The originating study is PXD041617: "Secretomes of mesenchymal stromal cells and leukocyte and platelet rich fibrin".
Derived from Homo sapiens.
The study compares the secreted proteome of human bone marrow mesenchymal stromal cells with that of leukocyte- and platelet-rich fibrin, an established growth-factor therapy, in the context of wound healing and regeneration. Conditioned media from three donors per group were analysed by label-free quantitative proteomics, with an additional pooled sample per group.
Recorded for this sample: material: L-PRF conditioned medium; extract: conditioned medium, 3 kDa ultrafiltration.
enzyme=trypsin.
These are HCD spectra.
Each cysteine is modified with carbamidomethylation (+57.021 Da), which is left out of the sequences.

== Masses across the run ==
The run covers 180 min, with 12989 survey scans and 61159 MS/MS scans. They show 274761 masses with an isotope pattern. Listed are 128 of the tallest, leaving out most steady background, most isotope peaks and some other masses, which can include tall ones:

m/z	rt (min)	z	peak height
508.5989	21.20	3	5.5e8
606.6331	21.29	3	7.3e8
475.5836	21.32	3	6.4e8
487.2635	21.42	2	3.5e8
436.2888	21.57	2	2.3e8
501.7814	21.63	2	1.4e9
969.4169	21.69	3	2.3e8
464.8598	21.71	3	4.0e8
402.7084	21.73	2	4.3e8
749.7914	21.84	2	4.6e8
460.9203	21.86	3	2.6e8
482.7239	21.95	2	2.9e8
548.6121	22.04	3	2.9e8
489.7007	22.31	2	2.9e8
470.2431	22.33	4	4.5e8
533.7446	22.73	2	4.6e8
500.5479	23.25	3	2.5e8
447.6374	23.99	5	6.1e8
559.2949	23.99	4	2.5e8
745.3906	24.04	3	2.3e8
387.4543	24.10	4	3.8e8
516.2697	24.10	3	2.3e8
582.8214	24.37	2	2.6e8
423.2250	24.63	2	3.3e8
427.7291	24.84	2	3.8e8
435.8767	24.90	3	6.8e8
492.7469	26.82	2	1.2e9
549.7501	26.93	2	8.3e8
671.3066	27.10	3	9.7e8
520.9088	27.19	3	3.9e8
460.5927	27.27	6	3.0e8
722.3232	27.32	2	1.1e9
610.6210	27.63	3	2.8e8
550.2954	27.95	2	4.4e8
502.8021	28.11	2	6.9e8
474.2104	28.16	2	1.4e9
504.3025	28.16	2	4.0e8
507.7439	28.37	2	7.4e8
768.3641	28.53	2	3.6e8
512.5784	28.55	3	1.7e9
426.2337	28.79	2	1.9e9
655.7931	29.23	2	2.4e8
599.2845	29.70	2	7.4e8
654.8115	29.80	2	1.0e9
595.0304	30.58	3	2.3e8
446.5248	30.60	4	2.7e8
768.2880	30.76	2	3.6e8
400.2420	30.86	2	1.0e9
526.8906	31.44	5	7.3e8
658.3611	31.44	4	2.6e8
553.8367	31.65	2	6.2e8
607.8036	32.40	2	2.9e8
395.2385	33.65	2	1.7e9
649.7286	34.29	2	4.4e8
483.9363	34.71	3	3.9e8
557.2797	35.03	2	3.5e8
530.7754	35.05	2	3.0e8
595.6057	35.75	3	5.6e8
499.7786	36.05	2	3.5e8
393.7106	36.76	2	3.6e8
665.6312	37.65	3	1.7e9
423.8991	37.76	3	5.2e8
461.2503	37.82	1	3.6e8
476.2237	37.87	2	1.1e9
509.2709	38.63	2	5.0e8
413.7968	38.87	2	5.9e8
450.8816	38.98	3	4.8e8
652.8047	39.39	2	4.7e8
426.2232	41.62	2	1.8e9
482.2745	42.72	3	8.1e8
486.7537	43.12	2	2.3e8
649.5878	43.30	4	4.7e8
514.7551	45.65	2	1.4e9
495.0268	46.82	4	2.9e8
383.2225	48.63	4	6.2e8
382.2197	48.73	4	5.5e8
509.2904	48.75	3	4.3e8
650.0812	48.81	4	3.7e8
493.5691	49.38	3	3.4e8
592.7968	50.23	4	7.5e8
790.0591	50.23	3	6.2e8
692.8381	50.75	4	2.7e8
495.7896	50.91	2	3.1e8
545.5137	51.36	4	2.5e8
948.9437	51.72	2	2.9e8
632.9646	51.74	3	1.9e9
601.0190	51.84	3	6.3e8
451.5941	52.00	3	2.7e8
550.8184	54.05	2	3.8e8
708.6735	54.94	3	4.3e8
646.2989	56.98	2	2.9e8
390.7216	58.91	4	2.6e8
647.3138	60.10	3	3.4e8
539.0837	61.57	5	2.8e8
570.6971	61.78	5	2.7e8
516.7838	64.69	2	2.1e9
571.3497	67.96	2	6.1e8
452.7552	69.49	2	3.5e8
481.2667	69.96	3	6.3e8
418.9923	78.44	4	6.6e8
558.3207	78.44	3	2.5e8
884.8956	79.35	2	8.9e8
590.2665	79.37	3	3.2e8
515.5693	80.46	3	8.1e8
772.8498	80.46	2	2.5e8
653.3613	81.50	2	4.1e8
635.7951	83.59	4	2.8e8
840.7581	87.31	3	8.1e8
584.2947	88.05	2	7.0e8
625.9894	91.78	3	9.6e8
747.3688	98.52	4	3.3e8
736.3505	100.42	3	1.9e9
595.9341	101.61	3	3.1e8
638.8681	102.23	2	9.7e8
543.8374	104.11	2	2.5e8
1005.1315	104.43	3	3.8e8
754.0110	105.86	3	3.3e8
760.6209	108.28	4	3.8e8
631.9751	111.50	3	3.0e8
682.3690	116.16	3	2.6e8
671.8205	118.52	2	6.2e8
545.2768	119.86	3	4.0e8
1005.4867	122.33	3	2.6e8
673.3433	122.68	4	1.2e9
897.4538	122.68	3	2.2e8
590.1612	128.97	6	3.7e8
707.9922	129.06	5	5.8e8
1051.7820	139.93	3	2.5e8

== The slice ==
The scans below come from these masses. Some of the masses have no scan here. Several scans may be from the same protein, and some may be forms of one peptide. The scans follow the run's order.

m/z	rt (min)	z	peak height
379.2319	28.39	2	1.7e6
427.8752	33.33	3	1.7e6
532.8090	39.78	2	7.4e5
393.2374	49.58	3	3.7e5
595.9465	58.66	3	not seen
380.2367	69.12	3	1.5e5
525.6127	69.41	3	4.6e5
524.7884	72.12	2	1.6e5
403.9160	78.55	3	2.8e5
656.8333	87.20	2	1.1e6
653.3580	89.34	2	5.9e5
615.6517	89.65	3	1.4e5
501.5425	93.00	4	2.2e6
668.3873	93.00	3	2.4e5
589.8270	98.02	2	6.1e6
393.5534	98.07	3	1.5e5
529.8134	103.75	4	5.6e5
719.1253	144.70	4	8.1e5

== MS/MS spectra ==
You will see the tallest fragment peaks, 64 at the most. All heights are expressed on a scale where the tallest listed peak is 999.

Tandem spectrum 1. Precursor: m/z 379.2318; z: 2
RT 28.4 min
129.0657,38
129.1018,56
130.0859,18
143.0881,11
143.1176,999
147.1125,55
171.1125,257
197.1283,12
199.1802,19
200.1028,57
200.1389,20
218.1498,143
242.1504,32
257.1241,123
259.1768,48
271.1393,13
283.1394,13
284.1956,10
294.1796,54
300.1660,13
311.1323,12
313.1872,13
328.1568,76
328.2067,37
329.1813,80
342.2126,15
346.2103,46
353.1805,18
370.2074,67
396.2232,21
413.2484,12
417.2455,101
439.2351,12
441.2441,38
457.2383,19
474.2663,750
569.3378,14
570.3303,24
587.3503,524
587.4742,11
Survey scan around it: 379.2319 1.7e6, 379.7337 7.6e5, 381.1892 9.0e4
Best match: GLLGAQAK, 99%
From: Platelet glycoprotein V (GP5, P40197)
Peak labels:
m/z 129.0657: int GA
m/z 129.1018: y1-H2O
m/z 130.0859: y1-NH3
m/z 143.1176: a2
m/z 147.1125: y1
m/z 171.1125: b2
m/z 200.1028: int AQ
m/z 200.1389: y2-H2O
m/z 218.1498: y2
m/z 242.1504: int LGA
m/z 257.1241: int GAQ
m/z 271.1393: int AQA
m/z 284.1956: b3
m/z 294.1796: y6^2+
m/z 329.1813: y3-NH3
m/z 346.2103: y3
m/z 370.2074: int LGAQ
m/z 417.2455: y4
m/z 457.2383: y5-NH3
m/z 474.2663: y5
m/z 587.3503: y6

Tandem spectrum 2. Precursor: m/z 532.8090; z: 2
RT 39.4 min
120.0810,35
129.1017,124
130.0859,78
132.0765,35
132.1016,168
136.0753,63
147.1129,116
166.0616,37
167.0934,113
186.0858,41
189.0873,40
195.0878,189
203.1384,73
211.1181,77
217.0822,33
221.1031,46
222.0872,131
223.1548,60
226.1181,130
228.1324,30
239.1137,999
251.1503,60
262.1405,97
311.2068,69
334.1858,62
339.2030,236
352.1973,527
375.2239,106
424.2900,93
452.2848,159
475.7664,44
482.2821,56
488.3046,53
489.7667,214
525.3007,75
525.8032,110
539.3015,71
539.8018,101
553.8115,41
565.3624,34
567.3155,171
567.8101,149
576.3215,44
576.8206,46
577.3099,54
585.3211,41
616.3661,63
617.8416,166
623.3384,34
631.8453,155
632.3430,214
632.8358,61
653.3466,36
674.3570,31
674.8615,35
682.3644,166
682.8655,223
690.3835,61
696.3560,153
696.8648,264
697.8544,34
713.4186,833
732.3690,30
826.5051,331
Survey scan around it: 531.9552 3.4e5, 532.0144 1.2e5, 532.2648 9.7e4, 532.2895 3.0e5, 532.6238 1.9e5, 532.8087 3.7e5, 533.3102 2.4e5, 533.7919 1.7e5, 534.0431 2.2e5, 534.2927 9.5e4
Best match: THLPGALLDK, 99%
From: Platelet glycoprotein V (GP5, P40197)
Peak labels:
m/z 129.1017: y1-H2O
m/z 130.0859: y1-NH3
m/z 147.1129: y1
m/z 211.1181: a2
m/z 221.1031: b2-H2O
m/z 223.1548: int HL-CO
m/z 226.1181: int PGA
m/z 239.1137: b2
m/z 251.1503: int HL
m/z 262.1405: y2
m/z 334.1858: b3-H2O
m/z 339.2030: int LPGA
m/z 352.1973: b3
m/z 375.2239: y3
m/z 452.2848: int PGALL
m/z 482.2821: y9^2+
m/z 488.3046: y4
m/z 567.3155: int PGALLD
m/z 577.3099: b6
m/z 616.3661: y6
m/z 713.4186: y7
m/z 826.5051: y8

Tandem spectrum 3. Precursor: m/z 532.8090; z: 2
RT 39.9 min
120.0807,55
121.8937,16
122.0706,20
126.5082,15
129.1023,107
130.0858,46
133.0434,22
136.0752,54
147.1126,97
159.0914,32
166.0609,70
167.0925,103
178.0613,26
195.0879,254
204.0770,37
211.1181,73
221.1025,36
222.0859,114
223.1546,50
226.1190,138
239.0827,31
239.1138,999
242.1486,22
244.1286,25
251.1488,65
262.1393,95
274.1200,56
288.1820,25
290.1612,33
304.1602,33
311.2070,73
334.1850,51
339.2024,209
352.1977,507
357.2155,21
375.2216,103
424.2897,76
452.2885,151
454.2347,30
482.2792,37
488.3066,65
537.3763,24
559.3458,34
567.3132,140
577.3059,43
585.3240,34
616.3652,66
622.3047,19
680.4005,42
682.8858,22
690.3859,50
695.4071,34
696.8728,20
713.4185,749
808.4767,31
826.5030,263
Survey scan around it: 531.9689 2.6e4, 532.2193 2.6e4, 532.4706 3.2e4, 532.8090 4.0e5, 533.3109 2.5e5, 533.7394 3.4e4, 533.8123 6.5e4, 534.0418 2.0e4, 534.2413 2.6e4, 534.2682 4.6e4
Same precursor as scan 2. Shared peaks include scan 2's y1, y2, y3, y4, y6, y7, y8 and y9^2+.
Best match: THLPGALLDK, 99%
From: Platelet glycoprotein V (GP5, P40197)
Peak labels:
m/z 129.1023: y1-H2O
m/z 130.0858: y1-NH3
m/z 147.1126: y1
m/z 211.1181: a2
m/z 221.1025: b2-H2O
m/z 223.1546: int HL-CO
m/z 226.1190: int PGA
m/z 239.1138: b2
m/z 242.1486: int GAL
m/z 244.1286: y2-H2O
m/z 251.1488: int HL
m/z 262.1393: y2
m/z 334.1850: b3-H2O
m/z 339.2024: int LPGA
m/z 352.1977: b3
m/z 357.2155: y7^2+
m/z 375.2216: y3
m/z 452.2885: int PGALL
m/z 482.2792: y9^2+
m/z 488.3066: y4
m/z 559.3458: y5
m/z 567.3132: int PGALLD
m/z 577.3059: b6
m/z 616.3652: y6
m/z 690.3859: b7
m/z 695.4071: y7-H2O
m/z 713.4185: y7
m/z 826.5030: y8

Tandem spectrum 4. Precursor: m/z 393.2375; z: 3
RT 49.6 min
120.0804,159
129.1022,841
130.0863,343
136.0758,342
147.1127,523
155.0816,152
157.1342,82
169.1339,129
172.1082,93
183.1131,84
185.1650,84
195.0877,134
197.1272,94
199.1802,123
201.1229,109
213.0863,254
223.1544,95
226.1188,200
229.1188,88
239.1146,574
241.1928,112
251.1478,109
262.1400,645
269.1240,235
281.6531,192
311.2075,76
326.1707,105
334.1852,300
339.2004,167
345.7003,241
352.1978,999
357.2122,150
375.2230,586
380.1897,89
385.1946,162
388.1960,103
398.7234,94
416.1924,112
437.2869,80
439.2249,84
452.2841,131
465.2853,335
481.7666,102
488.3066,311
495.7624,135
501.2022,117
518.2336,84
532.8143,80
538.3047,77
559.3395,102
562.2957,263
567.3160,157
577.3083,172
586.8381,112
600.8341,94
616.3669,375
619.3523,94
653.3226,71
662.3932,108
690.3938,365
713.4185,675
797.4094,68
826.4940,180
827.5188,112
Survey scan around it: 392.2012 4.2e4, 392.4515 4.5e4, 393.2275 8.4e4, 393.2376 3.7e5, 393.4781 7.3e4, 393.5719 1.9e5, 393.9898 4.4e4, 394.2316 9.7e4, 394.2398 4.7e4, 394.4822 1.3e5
Relative to scan 2, the neutral mass is about 113.09 Da heavier. The peaks in common include scan 2's y1, y2, y3, y4, y6, y7 and y8. Shifted by that mass: that scan's b2 to 352.1978 (b3 here), b3 to 465.2853 (b4 here), b6 to 690.3938 (b7 here).
Best match: ITHLPGALLDK, 99%
From: Platelet glycoprotein V (GP5, P40197)
Peak labels:
m/z 129.1022: y1-H2O
m/z 130.0863: y1-NH3
m/z 147.1127: y1
m/z 155.0816: int PG
m/z 197.1272: b2-H2O
m/z 201.1229: int LD-CO
m/z 223.1544: int HL-CO
m/z 226.1188: int PGA
m/z 229.1188: int LD
m/z 239.1146: int TH
m/z 251.1478: int HL
m/z 262.1400: y2
m/z 334.1852: b3-H2O
m/z 339.2004: int LPGA
m/z 345.7003: b7^2+
m/z 352.1978: b3
m/z 357.2122: y7^2+
m/z 375.2230: y3
m/z 437.2869: a4
m/z 452.2841: int PGALL
m/z 465.2853: b4
m/z 488.3066: y4
m/z 532.8143: y10^2+
m/z 559.3395: y5
m/z 567.3160: int PGALLD
m/z 616.3669: y6
m/z 619.3523: b6
m/z 662.3932: a7
m/z 690.3938: b7
m/z 713.4185: y7
m/z 826.4940: y8

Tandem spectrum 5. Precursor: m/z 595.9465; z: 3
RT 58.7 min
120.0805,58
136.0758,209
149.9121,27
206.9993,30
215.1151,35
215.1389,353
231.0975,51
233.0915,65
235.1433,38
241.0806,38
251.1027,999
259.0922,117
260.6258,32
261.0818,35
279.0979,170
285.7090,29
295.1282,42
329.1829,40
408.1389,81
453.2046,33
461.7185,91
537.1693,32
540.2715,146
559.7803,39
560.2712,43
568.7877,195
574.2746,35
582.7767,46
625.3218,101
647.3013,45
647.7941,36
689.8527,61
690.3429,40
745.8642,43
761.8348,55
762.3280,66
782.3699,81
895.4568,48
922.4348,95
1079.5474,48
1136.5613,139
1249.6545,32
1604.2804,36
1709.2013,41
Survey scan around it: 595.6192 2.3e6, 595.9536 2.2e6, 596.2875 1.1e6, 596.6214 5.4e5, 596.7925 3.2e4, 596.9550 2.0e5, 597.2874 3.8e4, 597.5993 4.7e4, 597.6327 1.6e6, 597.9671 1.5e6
Best match: DYEEIGPSICRHNPV, 99%
From: Actin-related protein 3 (ACTR3, P61158)
Peak labels:
m/z 136.0758: immonium Y
m/z 215.1389: y2
m/z 231.0975: int EE-CO
m/z 241.0806: int EE-H2O
m/z 251.1027: a2
m/z 259.0922: int EE
m/z 279.0979: b2
m/z 329.1829: y3
m/z 408.1389: b3
m/z 540.2715: y9^2+
m/z 559.7803: y10-H2O^2+
m/z 560.2712: y10-NH3^2+
m/z 568.7877: y10^2+
m/z 625.3218: y11^2+
m/z 689.8527: y12^2+
m/z 745.8642: y13-NH3^2+
m/z 782.3699: y6
m/z 895.4568: y7
m/z 1079.5474: y9
m/z 1136.5613: y10
m/z 1249.6545: y11

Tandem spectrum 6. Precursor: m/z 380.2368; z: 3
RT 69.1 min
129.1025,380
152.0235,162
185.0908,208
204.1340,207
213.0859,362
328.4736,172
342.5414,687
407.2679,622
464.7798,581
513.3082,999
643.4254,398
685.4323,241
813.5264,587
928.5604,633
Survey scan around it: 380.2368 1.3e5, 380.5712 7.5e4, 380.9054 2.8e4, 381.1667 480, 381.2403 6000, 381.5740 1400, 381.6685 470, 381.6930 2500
Best match: LPDGLLRGLGK, 99%
From: Platelet glycoprotein V (GP5, P40197)
Peak labels:
m/z 129.1025: y1-H2O
m/z 185.0908: int PD-CO
m/z 204.1340: y2
m/z 213.0859: int PD
m/z 342.5414: y10^3+
m/z 407.2679: y8^2+
m/z 464.7798: y9^2+
m/z 513.3082: y10^2+
m/z 643.4254: y6
m/z 813.5264: y8
m/z 928.5604: y9

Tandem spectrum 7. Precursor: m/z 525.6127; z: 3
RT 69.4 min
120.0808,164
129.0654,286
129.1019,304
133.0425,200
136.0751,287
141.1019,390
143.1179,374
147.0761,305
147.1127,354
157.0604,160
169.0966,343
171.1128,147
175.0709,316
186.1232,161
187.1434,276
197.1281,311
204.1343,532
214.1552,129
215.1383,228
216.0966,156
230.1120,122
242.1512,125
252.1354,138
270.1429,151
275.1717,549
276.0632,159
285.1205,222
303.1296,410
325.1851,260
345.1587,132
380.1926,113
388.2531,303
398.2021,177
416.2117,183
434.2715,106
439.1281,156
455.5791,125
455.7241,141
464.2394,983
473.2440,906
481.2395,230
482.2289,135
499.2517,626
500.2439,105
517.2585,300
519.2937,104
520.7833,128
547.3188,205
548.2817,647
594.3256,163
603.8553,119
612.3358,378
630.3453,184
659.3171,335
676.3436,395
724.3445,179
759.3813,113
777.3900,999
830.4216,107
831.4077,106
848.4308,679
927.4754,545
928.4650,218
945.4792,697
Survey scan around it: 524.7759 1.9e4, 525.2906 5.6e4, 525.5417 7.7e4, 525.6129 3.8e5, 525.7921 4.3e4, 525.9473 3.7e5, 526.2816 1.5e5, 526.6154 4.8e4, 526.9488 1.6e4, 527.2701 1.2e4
Best match: SSQLTLPATQCLAGK, 99%
From: Immunoglobulin heavy constant alpha 1 (IGHA1, P01876)
Peak labels:
m/z 129.0654: int AG
m/z 129.1019: y1-H2O
m/z 133.0425: immonium C(cam)
m/z 141.1019: int PA-CO
m/z 147.0761: a2
m/z 147.1127: y1
m/z 157.0604: b2-H2O
m/z 169.0966: int PA
m/z 175.0709: b2
m/z 186.1232: y2-H2O
m/z 187.1434: int LT-CO
m/z 197.1281: int LT-H2O
m/z 204.1343: y2
m/z 214.1552: int QL-CO
m/z 215.1383: int LT
m/z 216.0966: int SQ
m/z 230.1120: int TQ
m/z 242.1512: int QL
m/z 252.1354: int PAT-H2O
m/z 270.1429: int PAT
m/z 275.1717: y3
m/z 285.1205: b3-H2O
m/z 303.1296: b3
m/z 345.1587: int CLA
m/z 380.1926: y7-H2O^2+
m/z 388.2531: y4
m/z 398.2021: b4-H2O
m/z 416.2117: b4
m/z 464.2394: y9-H2O^2+
m/z 473.2440: y9^2+
m/z 499.2517: b5-H2O
m/z 517.2585: b5
m/z 520.7833: y10-H2O^2+
m/z 548.2817: y5
m/z 612.3358: b6-H2O
m/z 630.3453: b6
m/z 659.3171: y6-NH3
m/z 676.3436: y6
m/z 759.3813: y7-H2O
m/z 777.3900: y7
m/z 830.4216: y8-H2O
m/z 831.4077: y8-NH3
m/z 848.4308: y8
m/z 927.4754: y9-H2O
m/z 945.4792: y9

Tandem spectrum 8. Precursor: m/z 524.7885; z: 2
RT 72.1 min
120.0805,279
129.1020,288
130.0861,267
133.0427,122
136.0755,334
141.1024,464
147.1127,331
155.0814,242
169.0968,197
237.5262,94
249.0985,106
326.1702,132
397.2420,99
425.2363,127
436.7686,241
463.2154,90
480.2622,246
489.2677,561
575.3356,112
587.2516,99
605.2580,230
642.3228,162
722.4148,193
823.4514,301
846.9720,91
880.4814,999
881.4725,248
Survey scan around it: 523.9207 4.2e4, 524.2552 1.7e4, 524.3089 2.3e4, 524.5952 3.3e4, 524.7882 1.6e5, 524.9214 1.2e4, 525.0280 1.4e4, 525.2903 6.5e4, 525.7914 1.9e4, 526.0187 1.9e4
Best match: APGTFSDLIK, 99%
From: Platelet glycoprotein V (GP5, P40197)
Peak labels:
m/z 120.0805: immonium F
m/z 129.1020: y1-H2O
m/z 130.0861: y1-NH3
m/z 141.1024: a2
m/z 147.1127: y1
m/z 155.0814: int PG
m/z 169.0968: b2
m/z 463.2154: int FSDL
m/z 480.2622: y9-H2O^2+
m/z 489.2677: y9^2+
m/z 575.3356: y5
m/z 605.2580: int PGTFSD
m/z 722.4148: y6
m/z 823.4514: y7
m/z 880.4814: y8

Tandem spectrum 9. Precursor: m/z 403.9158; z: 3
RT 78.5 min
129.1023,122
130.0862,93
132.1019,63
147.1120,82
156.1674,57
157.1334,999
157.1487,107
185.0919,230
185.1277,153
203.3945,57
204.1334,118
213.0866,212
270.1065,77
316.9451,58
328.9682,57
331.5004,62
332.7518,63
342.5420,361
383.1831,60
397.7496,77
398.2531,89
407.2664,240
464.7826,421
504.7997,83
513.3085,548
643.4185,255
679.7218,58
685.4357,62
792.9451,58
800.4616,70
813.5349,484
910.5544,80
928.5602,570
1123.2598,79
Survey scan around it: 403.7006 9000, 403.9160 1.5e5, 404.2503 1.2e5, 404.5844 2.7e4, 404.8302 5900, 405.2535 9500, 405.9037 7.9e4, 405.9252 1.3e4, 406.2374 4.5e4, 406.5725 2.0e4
Against scan 6, this peptide measures about 71.04 Da heavier. The peaks in common include that scan's y2, y6, y8, y8^2+, y9, y9^2+, y10^2+ and y10^3+.
Best match: ALPDGLLRGLGK, 99%
From: Platelet glycoprotein V (GP5, P40197)
Peak labels:
m/z 129.1023: y1-H2O
m/z 130.0862: y1-NH3
m/z 147.1120: y1
m/z 157.1334: a2
m/z 185.0919: int PD-CO
m/z 185.1277: b2
m/z 204.1334: y2
m/z 213.0866: int PD
m/z 270.1065: int PDG
m/z 342.5420: y10^3+
m/z 407.2664: y8^2+
m/z 464.7826: y9^2+
m/z 504.7997: y10-NH3^2+
m/z 513.3085: y10^2+
m/z 643.4185: y6
m/z 813.5349: y8
m/z 910.5544: y9-H2O
m/z 928.5602: y9

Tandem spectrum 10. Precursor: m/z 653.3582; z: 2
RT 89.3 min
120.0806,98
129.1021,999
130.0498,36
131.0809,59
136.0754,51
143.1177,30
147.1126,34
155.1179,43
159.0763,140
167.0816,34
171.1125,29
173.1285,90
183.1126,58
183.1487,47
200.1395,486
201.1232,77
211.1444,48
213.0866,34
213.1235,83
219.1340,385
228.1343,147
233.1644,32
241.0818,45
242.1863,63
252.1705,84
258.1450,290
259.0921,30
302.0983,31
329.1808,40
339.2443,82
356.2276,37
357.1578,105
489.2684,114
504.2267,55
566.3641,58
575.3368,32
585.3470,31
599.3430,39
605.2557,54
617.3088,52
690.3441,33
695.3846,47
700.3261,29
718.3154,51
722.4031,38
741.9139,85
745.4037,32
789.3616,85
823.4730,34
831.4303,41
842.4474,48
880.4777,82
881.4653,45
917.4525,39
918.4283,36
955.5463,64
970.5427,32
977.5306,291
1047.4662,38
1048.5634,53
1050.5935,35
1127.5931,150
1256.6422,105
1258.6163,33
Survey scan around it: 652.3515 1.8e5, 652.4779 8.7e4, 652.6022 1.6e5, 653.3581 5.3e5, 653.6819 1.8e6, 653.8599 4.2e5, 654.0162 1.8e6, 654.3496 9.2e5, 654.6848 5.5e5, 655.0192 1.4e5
Against scan 8, this peptide measures about 257.14 Da heavier. The peaks in common include scan 8's y1, y5, y6, y8 and y9^2+.
Best match: SAVAPGTFSDLIK, 99%
From: Platelet glycoprotein V (GP5, P40197)
Peak labels:
m/z 120.0806: immonium F
m/z 129.1021: y1-H2O
m/z 131.0809: a2
m/z 147.1126: y1
m/z 159.0763: b2
m/z 242.1863: y2-H2O
m/z 258.1450: b3
m/z 329.1808: b4
m/z 489.2684: y9^2+
m/z 575.3368: y5
m/z 605.2557: int PGTFSD
m/z 722.4031: y6
m/z 880.4777: y8
m/z 977.5306: y9
m/z 1048.5634: y10

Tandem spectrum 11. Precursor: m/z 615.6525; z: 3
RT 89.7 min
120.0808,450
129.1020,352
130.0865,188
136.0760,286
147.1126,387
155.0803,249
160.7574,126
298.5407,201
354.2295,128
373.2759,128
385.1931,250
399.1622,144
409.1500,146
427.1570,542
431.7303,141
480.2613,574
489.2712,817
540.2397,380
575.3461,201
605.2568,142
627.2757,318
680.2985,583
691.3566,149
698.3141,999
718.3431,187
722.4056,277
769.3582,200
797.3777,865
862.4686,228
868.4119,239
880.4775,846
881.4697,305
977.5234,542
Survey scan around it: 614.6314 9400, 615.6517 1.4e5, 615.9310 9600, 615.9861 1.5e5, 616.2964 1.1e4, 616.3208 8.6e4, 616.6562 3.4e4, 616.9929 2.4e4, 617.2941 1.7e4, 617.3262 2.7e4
Compared with scan 10, this peptide measures about 539.23 Da heavier. Recurring here: scan 10's y1, y5, y6, y8, y9 and y9^2+. Moved by the same mass: that scan's b2 to 698.3141 (b7 here), b3 to 797.3777 (b8 here), b4 to 868.4119 (b9 here).
Best match: SDSHISAVAPGTFSDLIK, 99%
From: Platelet glycoprotein V (GP5, P40197)
Peak labels:
m/z 120.0808: immonium F
m/z 129.1020: y1-H2O
m/z 130.0865: y1-NH3
m/z 147.1126: y1
m/z 155.0803: int PG
m/z 373.2759: y3
m/z 399.1622: a4
m/z 409.1500: b4-H2O
m/z 427.1570: b4
m/z 431.7303: y8-H2O^2+
m/z 480.2613: y9-H2O^2+
m/z 489.2712: y9^2+
m/z 540.2397: b5
m/z 575.3461: y5
m/z 605.2568: int PGTFSD
m/z 627.2757: b6
m/z 680.2985: b7-H2O
m/z 698.3141: b7
m/z 722.4056: y6
m/z 797.3777: b8
m/z 862.4686: y8-H2O
m/z 868.4119: b9
m/z 880.4775: y8
m/z 977.5234: y9

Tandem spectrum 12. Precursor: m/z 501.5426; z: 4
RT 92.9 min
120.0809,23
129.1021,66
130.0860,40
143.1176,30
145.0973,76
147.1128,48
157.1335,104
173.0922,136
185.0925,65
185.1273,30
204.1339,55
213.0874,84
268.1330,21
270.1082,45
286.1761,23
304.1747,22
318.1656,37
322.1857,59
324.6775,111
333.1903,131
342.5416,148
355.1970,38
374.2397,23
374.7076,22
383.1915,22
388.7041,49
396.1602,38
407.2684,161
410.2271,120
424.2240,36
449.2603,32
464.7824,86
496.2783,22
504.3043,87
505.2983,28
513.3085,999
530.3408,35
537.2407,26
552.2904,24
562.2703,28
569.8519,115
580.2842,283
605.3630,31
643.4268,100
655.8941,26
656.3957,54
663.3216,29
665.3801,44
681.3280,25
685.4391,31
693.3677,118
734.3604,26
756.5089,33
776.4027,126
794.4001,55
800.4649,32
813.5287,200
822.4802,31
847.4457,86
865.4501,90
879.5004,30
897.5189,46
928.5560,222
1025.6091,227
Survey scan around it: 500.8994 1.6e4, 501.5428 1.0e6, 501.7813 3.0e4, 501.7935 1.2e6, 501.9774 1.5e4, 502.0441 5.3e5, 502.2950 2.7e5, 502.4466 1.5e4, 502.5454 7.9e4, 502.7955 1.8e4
Against scan 9, this peptide measures about 793.42 Da heavier. Shared peaks include that scan's y2, y6, y8, y8^2+, y9, y9^2+, y10^2+ and y10^3+.
Best match: ALHSNGLTALPDGLLRGLGK, 99%
From: Platelet glycoprotein V (GP5, P40197)
Peak labels:
m/z 129.1021: y1-H2O
m/z 130.0860: y1-NH3
m/z 145.0973: int TA-CO
m/z 147.1128: y1
m/z 157.1335: a2
m/z 173.0922: int TA
m/z 185.0925: int PD-CO
m/z 185.1273: b2
m/z 204.1339: y2
m/z 213.0874: int PD
m/z 270.1082: int PDG
m/z 286.1761: int LTA
m/z 304.1747: b3-H2O
m/z 322.1857: b3
m/z 342.5416: y10^3+
m/z 374.2397: y4
m/z 383.1915: int LPDG
m/z 388.7041: b8-H2O^2+
m/z 396.1602: int HSNG
m/z 407.2684: y8^2+
m/z 424.2240: b9-H2O^2+
m/z 464.7824: y9^2+
m/z 496.2783: int PDGLL
m/z 504.3043: y10-H2O^2+
m/z 513.3085: y10^2+
m/z 530.3408: y5
m/z 552.2904: a6
m/z 562.2703: b6-H2O
m/z 569.8519: y11^2+
m/z 580.2842: b6
m/z 605.3630: y12^2+
m/z 643.4268: y6
m/z 655.8941: y13^2+
m/z 693.3677: b7
m/z 756.5089: y7
m/z 776.4027: b8-H2O
m/z 813.5287: y8
m/z 847.4457: b9-H2O
m/z 865.4501: b9
m/z 928.5560: y9
m/z 1025.6091: y10

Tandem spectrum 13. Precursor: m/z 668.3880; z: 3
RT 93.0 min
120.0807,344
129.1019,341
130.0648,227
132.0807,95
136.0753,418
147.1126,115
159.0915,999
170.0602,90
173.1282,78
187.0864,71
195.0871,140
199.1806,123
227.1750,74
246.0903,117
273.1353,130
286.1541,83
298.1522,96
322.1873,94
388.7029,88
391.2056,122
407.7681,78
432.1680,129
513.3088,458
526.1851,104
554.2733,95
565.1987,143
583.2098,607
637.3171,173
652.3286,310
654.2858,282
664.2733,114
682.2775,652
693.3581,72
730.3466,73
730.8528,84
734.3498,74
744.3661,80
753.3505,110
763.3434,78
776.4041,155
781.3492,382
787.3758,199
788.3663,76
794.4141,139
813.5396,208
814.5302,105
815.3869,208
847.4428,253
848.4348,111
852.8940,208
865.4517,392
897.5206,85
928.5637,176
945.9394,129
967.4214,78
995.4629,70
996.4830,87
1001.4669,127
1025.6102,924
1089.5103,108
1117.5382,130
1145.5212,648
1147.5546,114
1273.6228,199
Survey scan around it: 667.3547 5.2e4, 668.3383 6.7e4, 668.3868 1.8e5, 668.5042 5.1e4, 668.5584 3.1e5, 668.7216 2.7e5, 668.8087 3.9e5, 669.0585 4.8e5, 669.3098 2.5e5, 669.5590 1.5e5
The same neutral mass as scan 12, in a different charge state and at about the same time. Shared peaks include that scan's b3, b9, y1, y9, y10 and y10^2+.
Best match: ALHSNGLTALPDGLLRGLGK, 90%
From: Platelet glycoprotein V (GP5, P40197)
Peak labels:
m/z 129.1019: y1-H2O
m/z 147.1126: y1
m/z 322.1873: b3
m/z 388.7029: b8-H2O^2+
m/z 391.2056: b4-H2O
m/z 513.3088: y10^2+
m/z 776.4041: b8-H2O
m/z 794.4141: b8
m/z 847.4428: b9-H2O
m/z 865.4517: b9
m/z 928.5637: y9
m/z 1025.6102: y10

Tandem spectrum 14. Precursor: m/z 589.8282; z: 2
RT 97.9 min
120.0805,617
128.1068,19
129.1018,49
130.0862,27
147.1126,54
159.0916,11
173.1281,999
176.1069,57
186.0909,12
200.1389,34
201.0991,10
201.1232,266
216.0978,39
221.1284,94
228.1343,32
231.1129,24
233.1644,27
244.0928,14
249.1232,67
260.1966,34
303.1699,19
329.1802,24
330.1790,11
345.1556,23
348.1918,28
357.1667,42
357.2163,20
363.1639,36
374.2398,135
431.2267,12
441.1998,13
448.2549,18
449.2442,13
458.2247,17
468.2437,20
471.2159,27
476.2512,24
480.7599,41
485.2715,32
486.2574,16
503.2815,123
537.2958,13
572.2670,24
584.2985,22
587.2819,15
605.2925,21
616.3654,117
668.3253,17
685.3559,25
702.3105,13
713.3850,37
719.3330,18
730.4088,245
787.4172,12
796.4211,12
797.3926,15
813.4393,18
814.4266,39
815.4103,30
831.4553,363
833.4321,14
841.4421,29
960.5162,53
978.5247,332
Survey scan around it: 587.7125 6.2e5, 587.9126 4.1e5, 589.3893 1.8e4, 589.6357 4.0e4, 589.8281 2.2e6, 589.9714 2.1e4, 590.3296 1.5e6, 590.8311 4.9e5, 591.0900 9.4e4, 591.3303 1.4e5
Best match: SLFTNLENLK, 90%
From: Platelet glycoprotein V (GP5, P40197)
Peak labels:
m/z 120.0805: immonium F
m/z 129.1018: y1-H2O
m/z 130.0862: y1-NH3
m/z 147.1126: y1
m/z 173.1281: a2
m/z 200.1389: int NL-CO
m/z 201.1232: b2
m/z 216.0978: int TN
m/z 221.1284: int FT-CO
m/z 228.1343: int NL
m/z 231.1129: int FT-H2O
m/z 244.0928: int EN
m/z 249.1232: int FT
m/z 260.1966: y2
m/z 329.1802: int TNL
m/z 330.1790: b3-H2O
m/z 345.1556: int FTN-H2O
m/z 348.1918: b3
m/z 357.2163: y3-NH3
m/z 363.1639: int FTN
m/z 374.2398: y3
m/z 431.2267: b4-H2O
m/z 458.2247: int TNLE
m/z 471.2159: int NLEN
m/z 476.2512: int LFTN
m/z 480.7599: y8-H2O^2+
m/z 485.2715: y4-H2O
m/z 486.2574: y4-NH3
m/z 503.2815: y4
m/z 616.3654: y5
m/z 713.3850: y6-NH3
m/z 730.4088: y6
m/z 813.4393: y7-H2O
m/z 814.4266: y7-NH3
m/z 831.4553: y7
m/z 960.5162: y8-H2O
m/z 978.5247: y8

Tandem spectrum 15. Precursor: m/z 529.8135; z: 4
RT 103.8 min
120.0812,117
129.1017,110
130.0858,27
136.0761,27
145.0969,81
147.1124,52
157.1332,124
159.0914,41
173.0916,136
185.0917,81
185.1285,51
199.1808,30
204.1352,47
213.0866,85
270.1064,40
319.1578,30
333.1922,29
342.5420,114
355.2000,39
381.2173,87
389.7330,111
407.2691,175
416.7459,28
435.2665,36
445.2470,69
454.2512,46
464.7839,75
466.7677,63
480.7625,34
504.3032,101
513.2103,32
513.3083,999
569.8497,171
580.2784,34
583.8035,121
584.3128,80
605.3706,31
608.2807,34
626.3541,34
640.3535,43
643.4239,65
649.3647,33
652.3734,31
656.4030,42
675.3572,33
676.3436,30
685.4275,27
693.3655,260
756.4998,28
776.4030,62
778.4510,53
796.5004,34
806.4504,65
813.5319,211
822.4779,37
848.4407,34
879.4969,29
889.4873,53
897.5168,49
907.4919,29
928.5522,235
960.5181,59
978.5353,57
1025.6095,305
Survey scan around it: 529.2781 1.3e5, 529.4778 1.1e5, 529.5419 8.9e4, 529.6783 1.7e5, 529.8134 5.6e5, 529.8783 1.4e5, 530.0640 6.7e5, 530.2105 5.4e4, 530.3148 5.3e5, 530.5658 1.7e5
Compared with scan 13, the neutral mass is about 113.08 Da heavier. The peaks in common include that scan's y1, y9, y10 and y10^2+. Moved by the same mass: that scan's b3 to 435.2665 (b4 here), b8 to 907.4919 (b9 here), b9 to 978.5353 (b10 here).
Best match: LALHSNGLTALPDGLLRGLGK, 99%
From: Platelet glycoprotein V (GP5, P40197)
Peak labels:
m/z 129.1017: y1-H2O
m/z 130.0858: y1-NH3
m/z 145.0969: int TA-CO
m/z 147.1124: y1
m/z 157.1332: a2
m/z 173.0916: int TA
m/z 185.0917: int PD-CO
m/z 185.1285: b2
m/z 204.1352: y2
m/z 213.0866: int PD
m/z 270.1064: int PDG
m/z 342.5420: y10^3+
m/z 407.2691: y8^2+
m/z 435.2665: b4
m/z 445.2470: b9-H2O^2+
m/z 454.2512: b9^2+
m/z 464.7839: y9^2+
m/z 480.7625: b10-H2O^2+
m/z 504.3032: y10-H2O^2+
m/z 513.3083: y10^2+
m/z 569.8497: y11^2+
m/z 605.3706: y12^2+
m/z 643.4239: y6
m/z 652.3734: int PDGLLR
m/z 675.3572: b7-H2O
m/z 676.3436: b7-NH3
m/z 693.3655: b7
m/z 756.4998: y7
m/z 778.4510: a8
m/z 796.5004: y8-NH3
m/z 806.4504: b8
m/z 813.5319: y8
m/z 889.4873: b9-H2O
m/z 907.4919: b9
m/z 928.5522: y9
m/z 960.5181: b10-H2O
m/z 978.5353: b10
m/z 1025.6095: y10

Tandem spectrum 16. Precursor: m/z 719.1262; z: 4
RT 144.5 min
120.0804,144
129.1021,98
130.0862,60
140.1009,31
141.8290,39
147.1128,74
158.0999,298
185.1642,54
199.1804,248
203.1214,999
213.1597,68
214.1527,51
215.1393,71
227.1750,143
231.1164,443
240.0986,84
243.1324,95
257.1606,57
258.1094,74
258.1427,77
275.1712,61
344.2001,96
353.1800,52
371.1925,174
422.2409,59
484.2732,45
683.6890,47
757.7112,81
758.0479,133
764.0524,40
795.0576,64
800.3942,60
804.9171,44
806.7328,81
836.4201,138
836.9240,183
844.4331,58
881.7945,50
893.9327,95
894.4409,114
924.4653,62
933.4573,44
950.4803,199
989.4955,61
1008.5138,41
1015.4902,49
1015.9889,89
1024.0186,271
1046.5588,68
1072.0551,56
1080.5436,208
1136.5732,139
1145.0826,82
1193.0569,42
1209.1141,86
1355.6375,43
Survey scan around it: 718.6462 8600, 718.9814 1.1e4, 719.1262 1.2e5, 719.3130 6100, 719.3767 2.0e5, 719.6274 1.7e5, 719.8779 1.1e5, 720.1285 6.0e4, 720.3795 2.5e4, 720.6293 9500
Best match: MVLLEQLFLDHNALRGIDQNMFQK, 90%
From: Platelet glycoprotein V (GP5, P40197)
Peak labels:
m/z 120.0804: immonium F
m/z 129.1021: y1-H2O
m/z 130.0862: y1-NH3
m/z 147.1128: y1
m/z 185.1642: int VL-CO
m/z 199.1804: int LL-CO
m/z 203.1214: a2
m/z 213.1597: int VL
m/z 215.1393: int LE-CO
m/z 227.1750: int LL
m/z 231.1164: b2
m/z 240.0986: int EQ-H2O
m/z 243.1324: int LE
m/z 257.1606: y2-H2O
m/z 258.1094: int EQ
m/z 258.1427: y2-NH3
m/z 275.1712: y2
m/z 344.2001: b3
m/z 353.1800: int LEQ-H2O
m/z 371.1925: int LEQ
m/z 422.2409: y3
m/z 484.2732: int LLEQ
m/z 836.4201: y14^2+
m/z 836.9240: y14^2+ iso1
m/z 881.7945: y22^3+
m/z 893.9327: y15^2+
m/z 894.4409: y15^2+ iso1
m/z 950.4803: y16^2+
m/z 1015.4902: y17-NH3^2+
m/z 1015.9889: y17-NH3^2+ iso1
m/z 1024.0186: y17^2+
m/z 1072.0551: y18-NH3^2+
m/z 1080.5436: y18^2+
m/z 1209.1141: y20^2+

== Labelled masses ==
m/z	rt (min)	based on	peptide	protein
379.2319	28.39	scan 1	GLLGAQAK	GP5
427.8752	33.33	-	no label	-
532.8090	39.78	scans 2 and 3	THLPGALLDK	GP5
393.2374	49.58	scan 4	ITHLPGALLDK	GP5
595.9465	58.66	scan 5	DYEEIGPSICRHNPV	ACTR3
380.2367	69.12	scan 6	LPDGLLRGLGK	GP5
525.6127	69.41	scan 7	SSQLTLPATQCLAGK	IGHA1
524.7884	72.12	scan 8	APGTFSDLIK	GP5
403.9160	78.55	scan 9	ALPDGLLRGLGK	GP5
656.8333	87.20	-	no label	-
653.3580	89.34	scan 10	SAVAPGTFSDLIK	GP5
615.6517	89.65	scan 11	SDSHISAVAPGTFSDLIK	GP5
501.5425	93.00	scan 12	ALHSNGLTALPDGLLRGLGK	GP5
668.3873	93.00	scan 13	ALHSNGLTALPDGLLRGLGK	GP5
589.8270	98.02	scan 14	SLFTNLENLK	GP5
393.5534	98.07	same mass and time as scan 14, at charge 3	SLFTNLENLK	GP5
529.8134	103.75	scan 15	LALHSNGLTALPDGLLRGLGK	GP5
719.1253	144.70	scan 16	MVLLEQLFLDHNALRGIDQNMFQK	GP5

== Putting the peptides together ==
- Scans 1, 2, 3, 4, 6, 8, 9, 10, 11, 12, 13, 14, 15 and 16: 12 peptides of Platelet glycoprotein V (GP5, P40197). These scans cover residues 82-99, 110-144, 164-173, 188-195 and 344-364 of its 560 residues.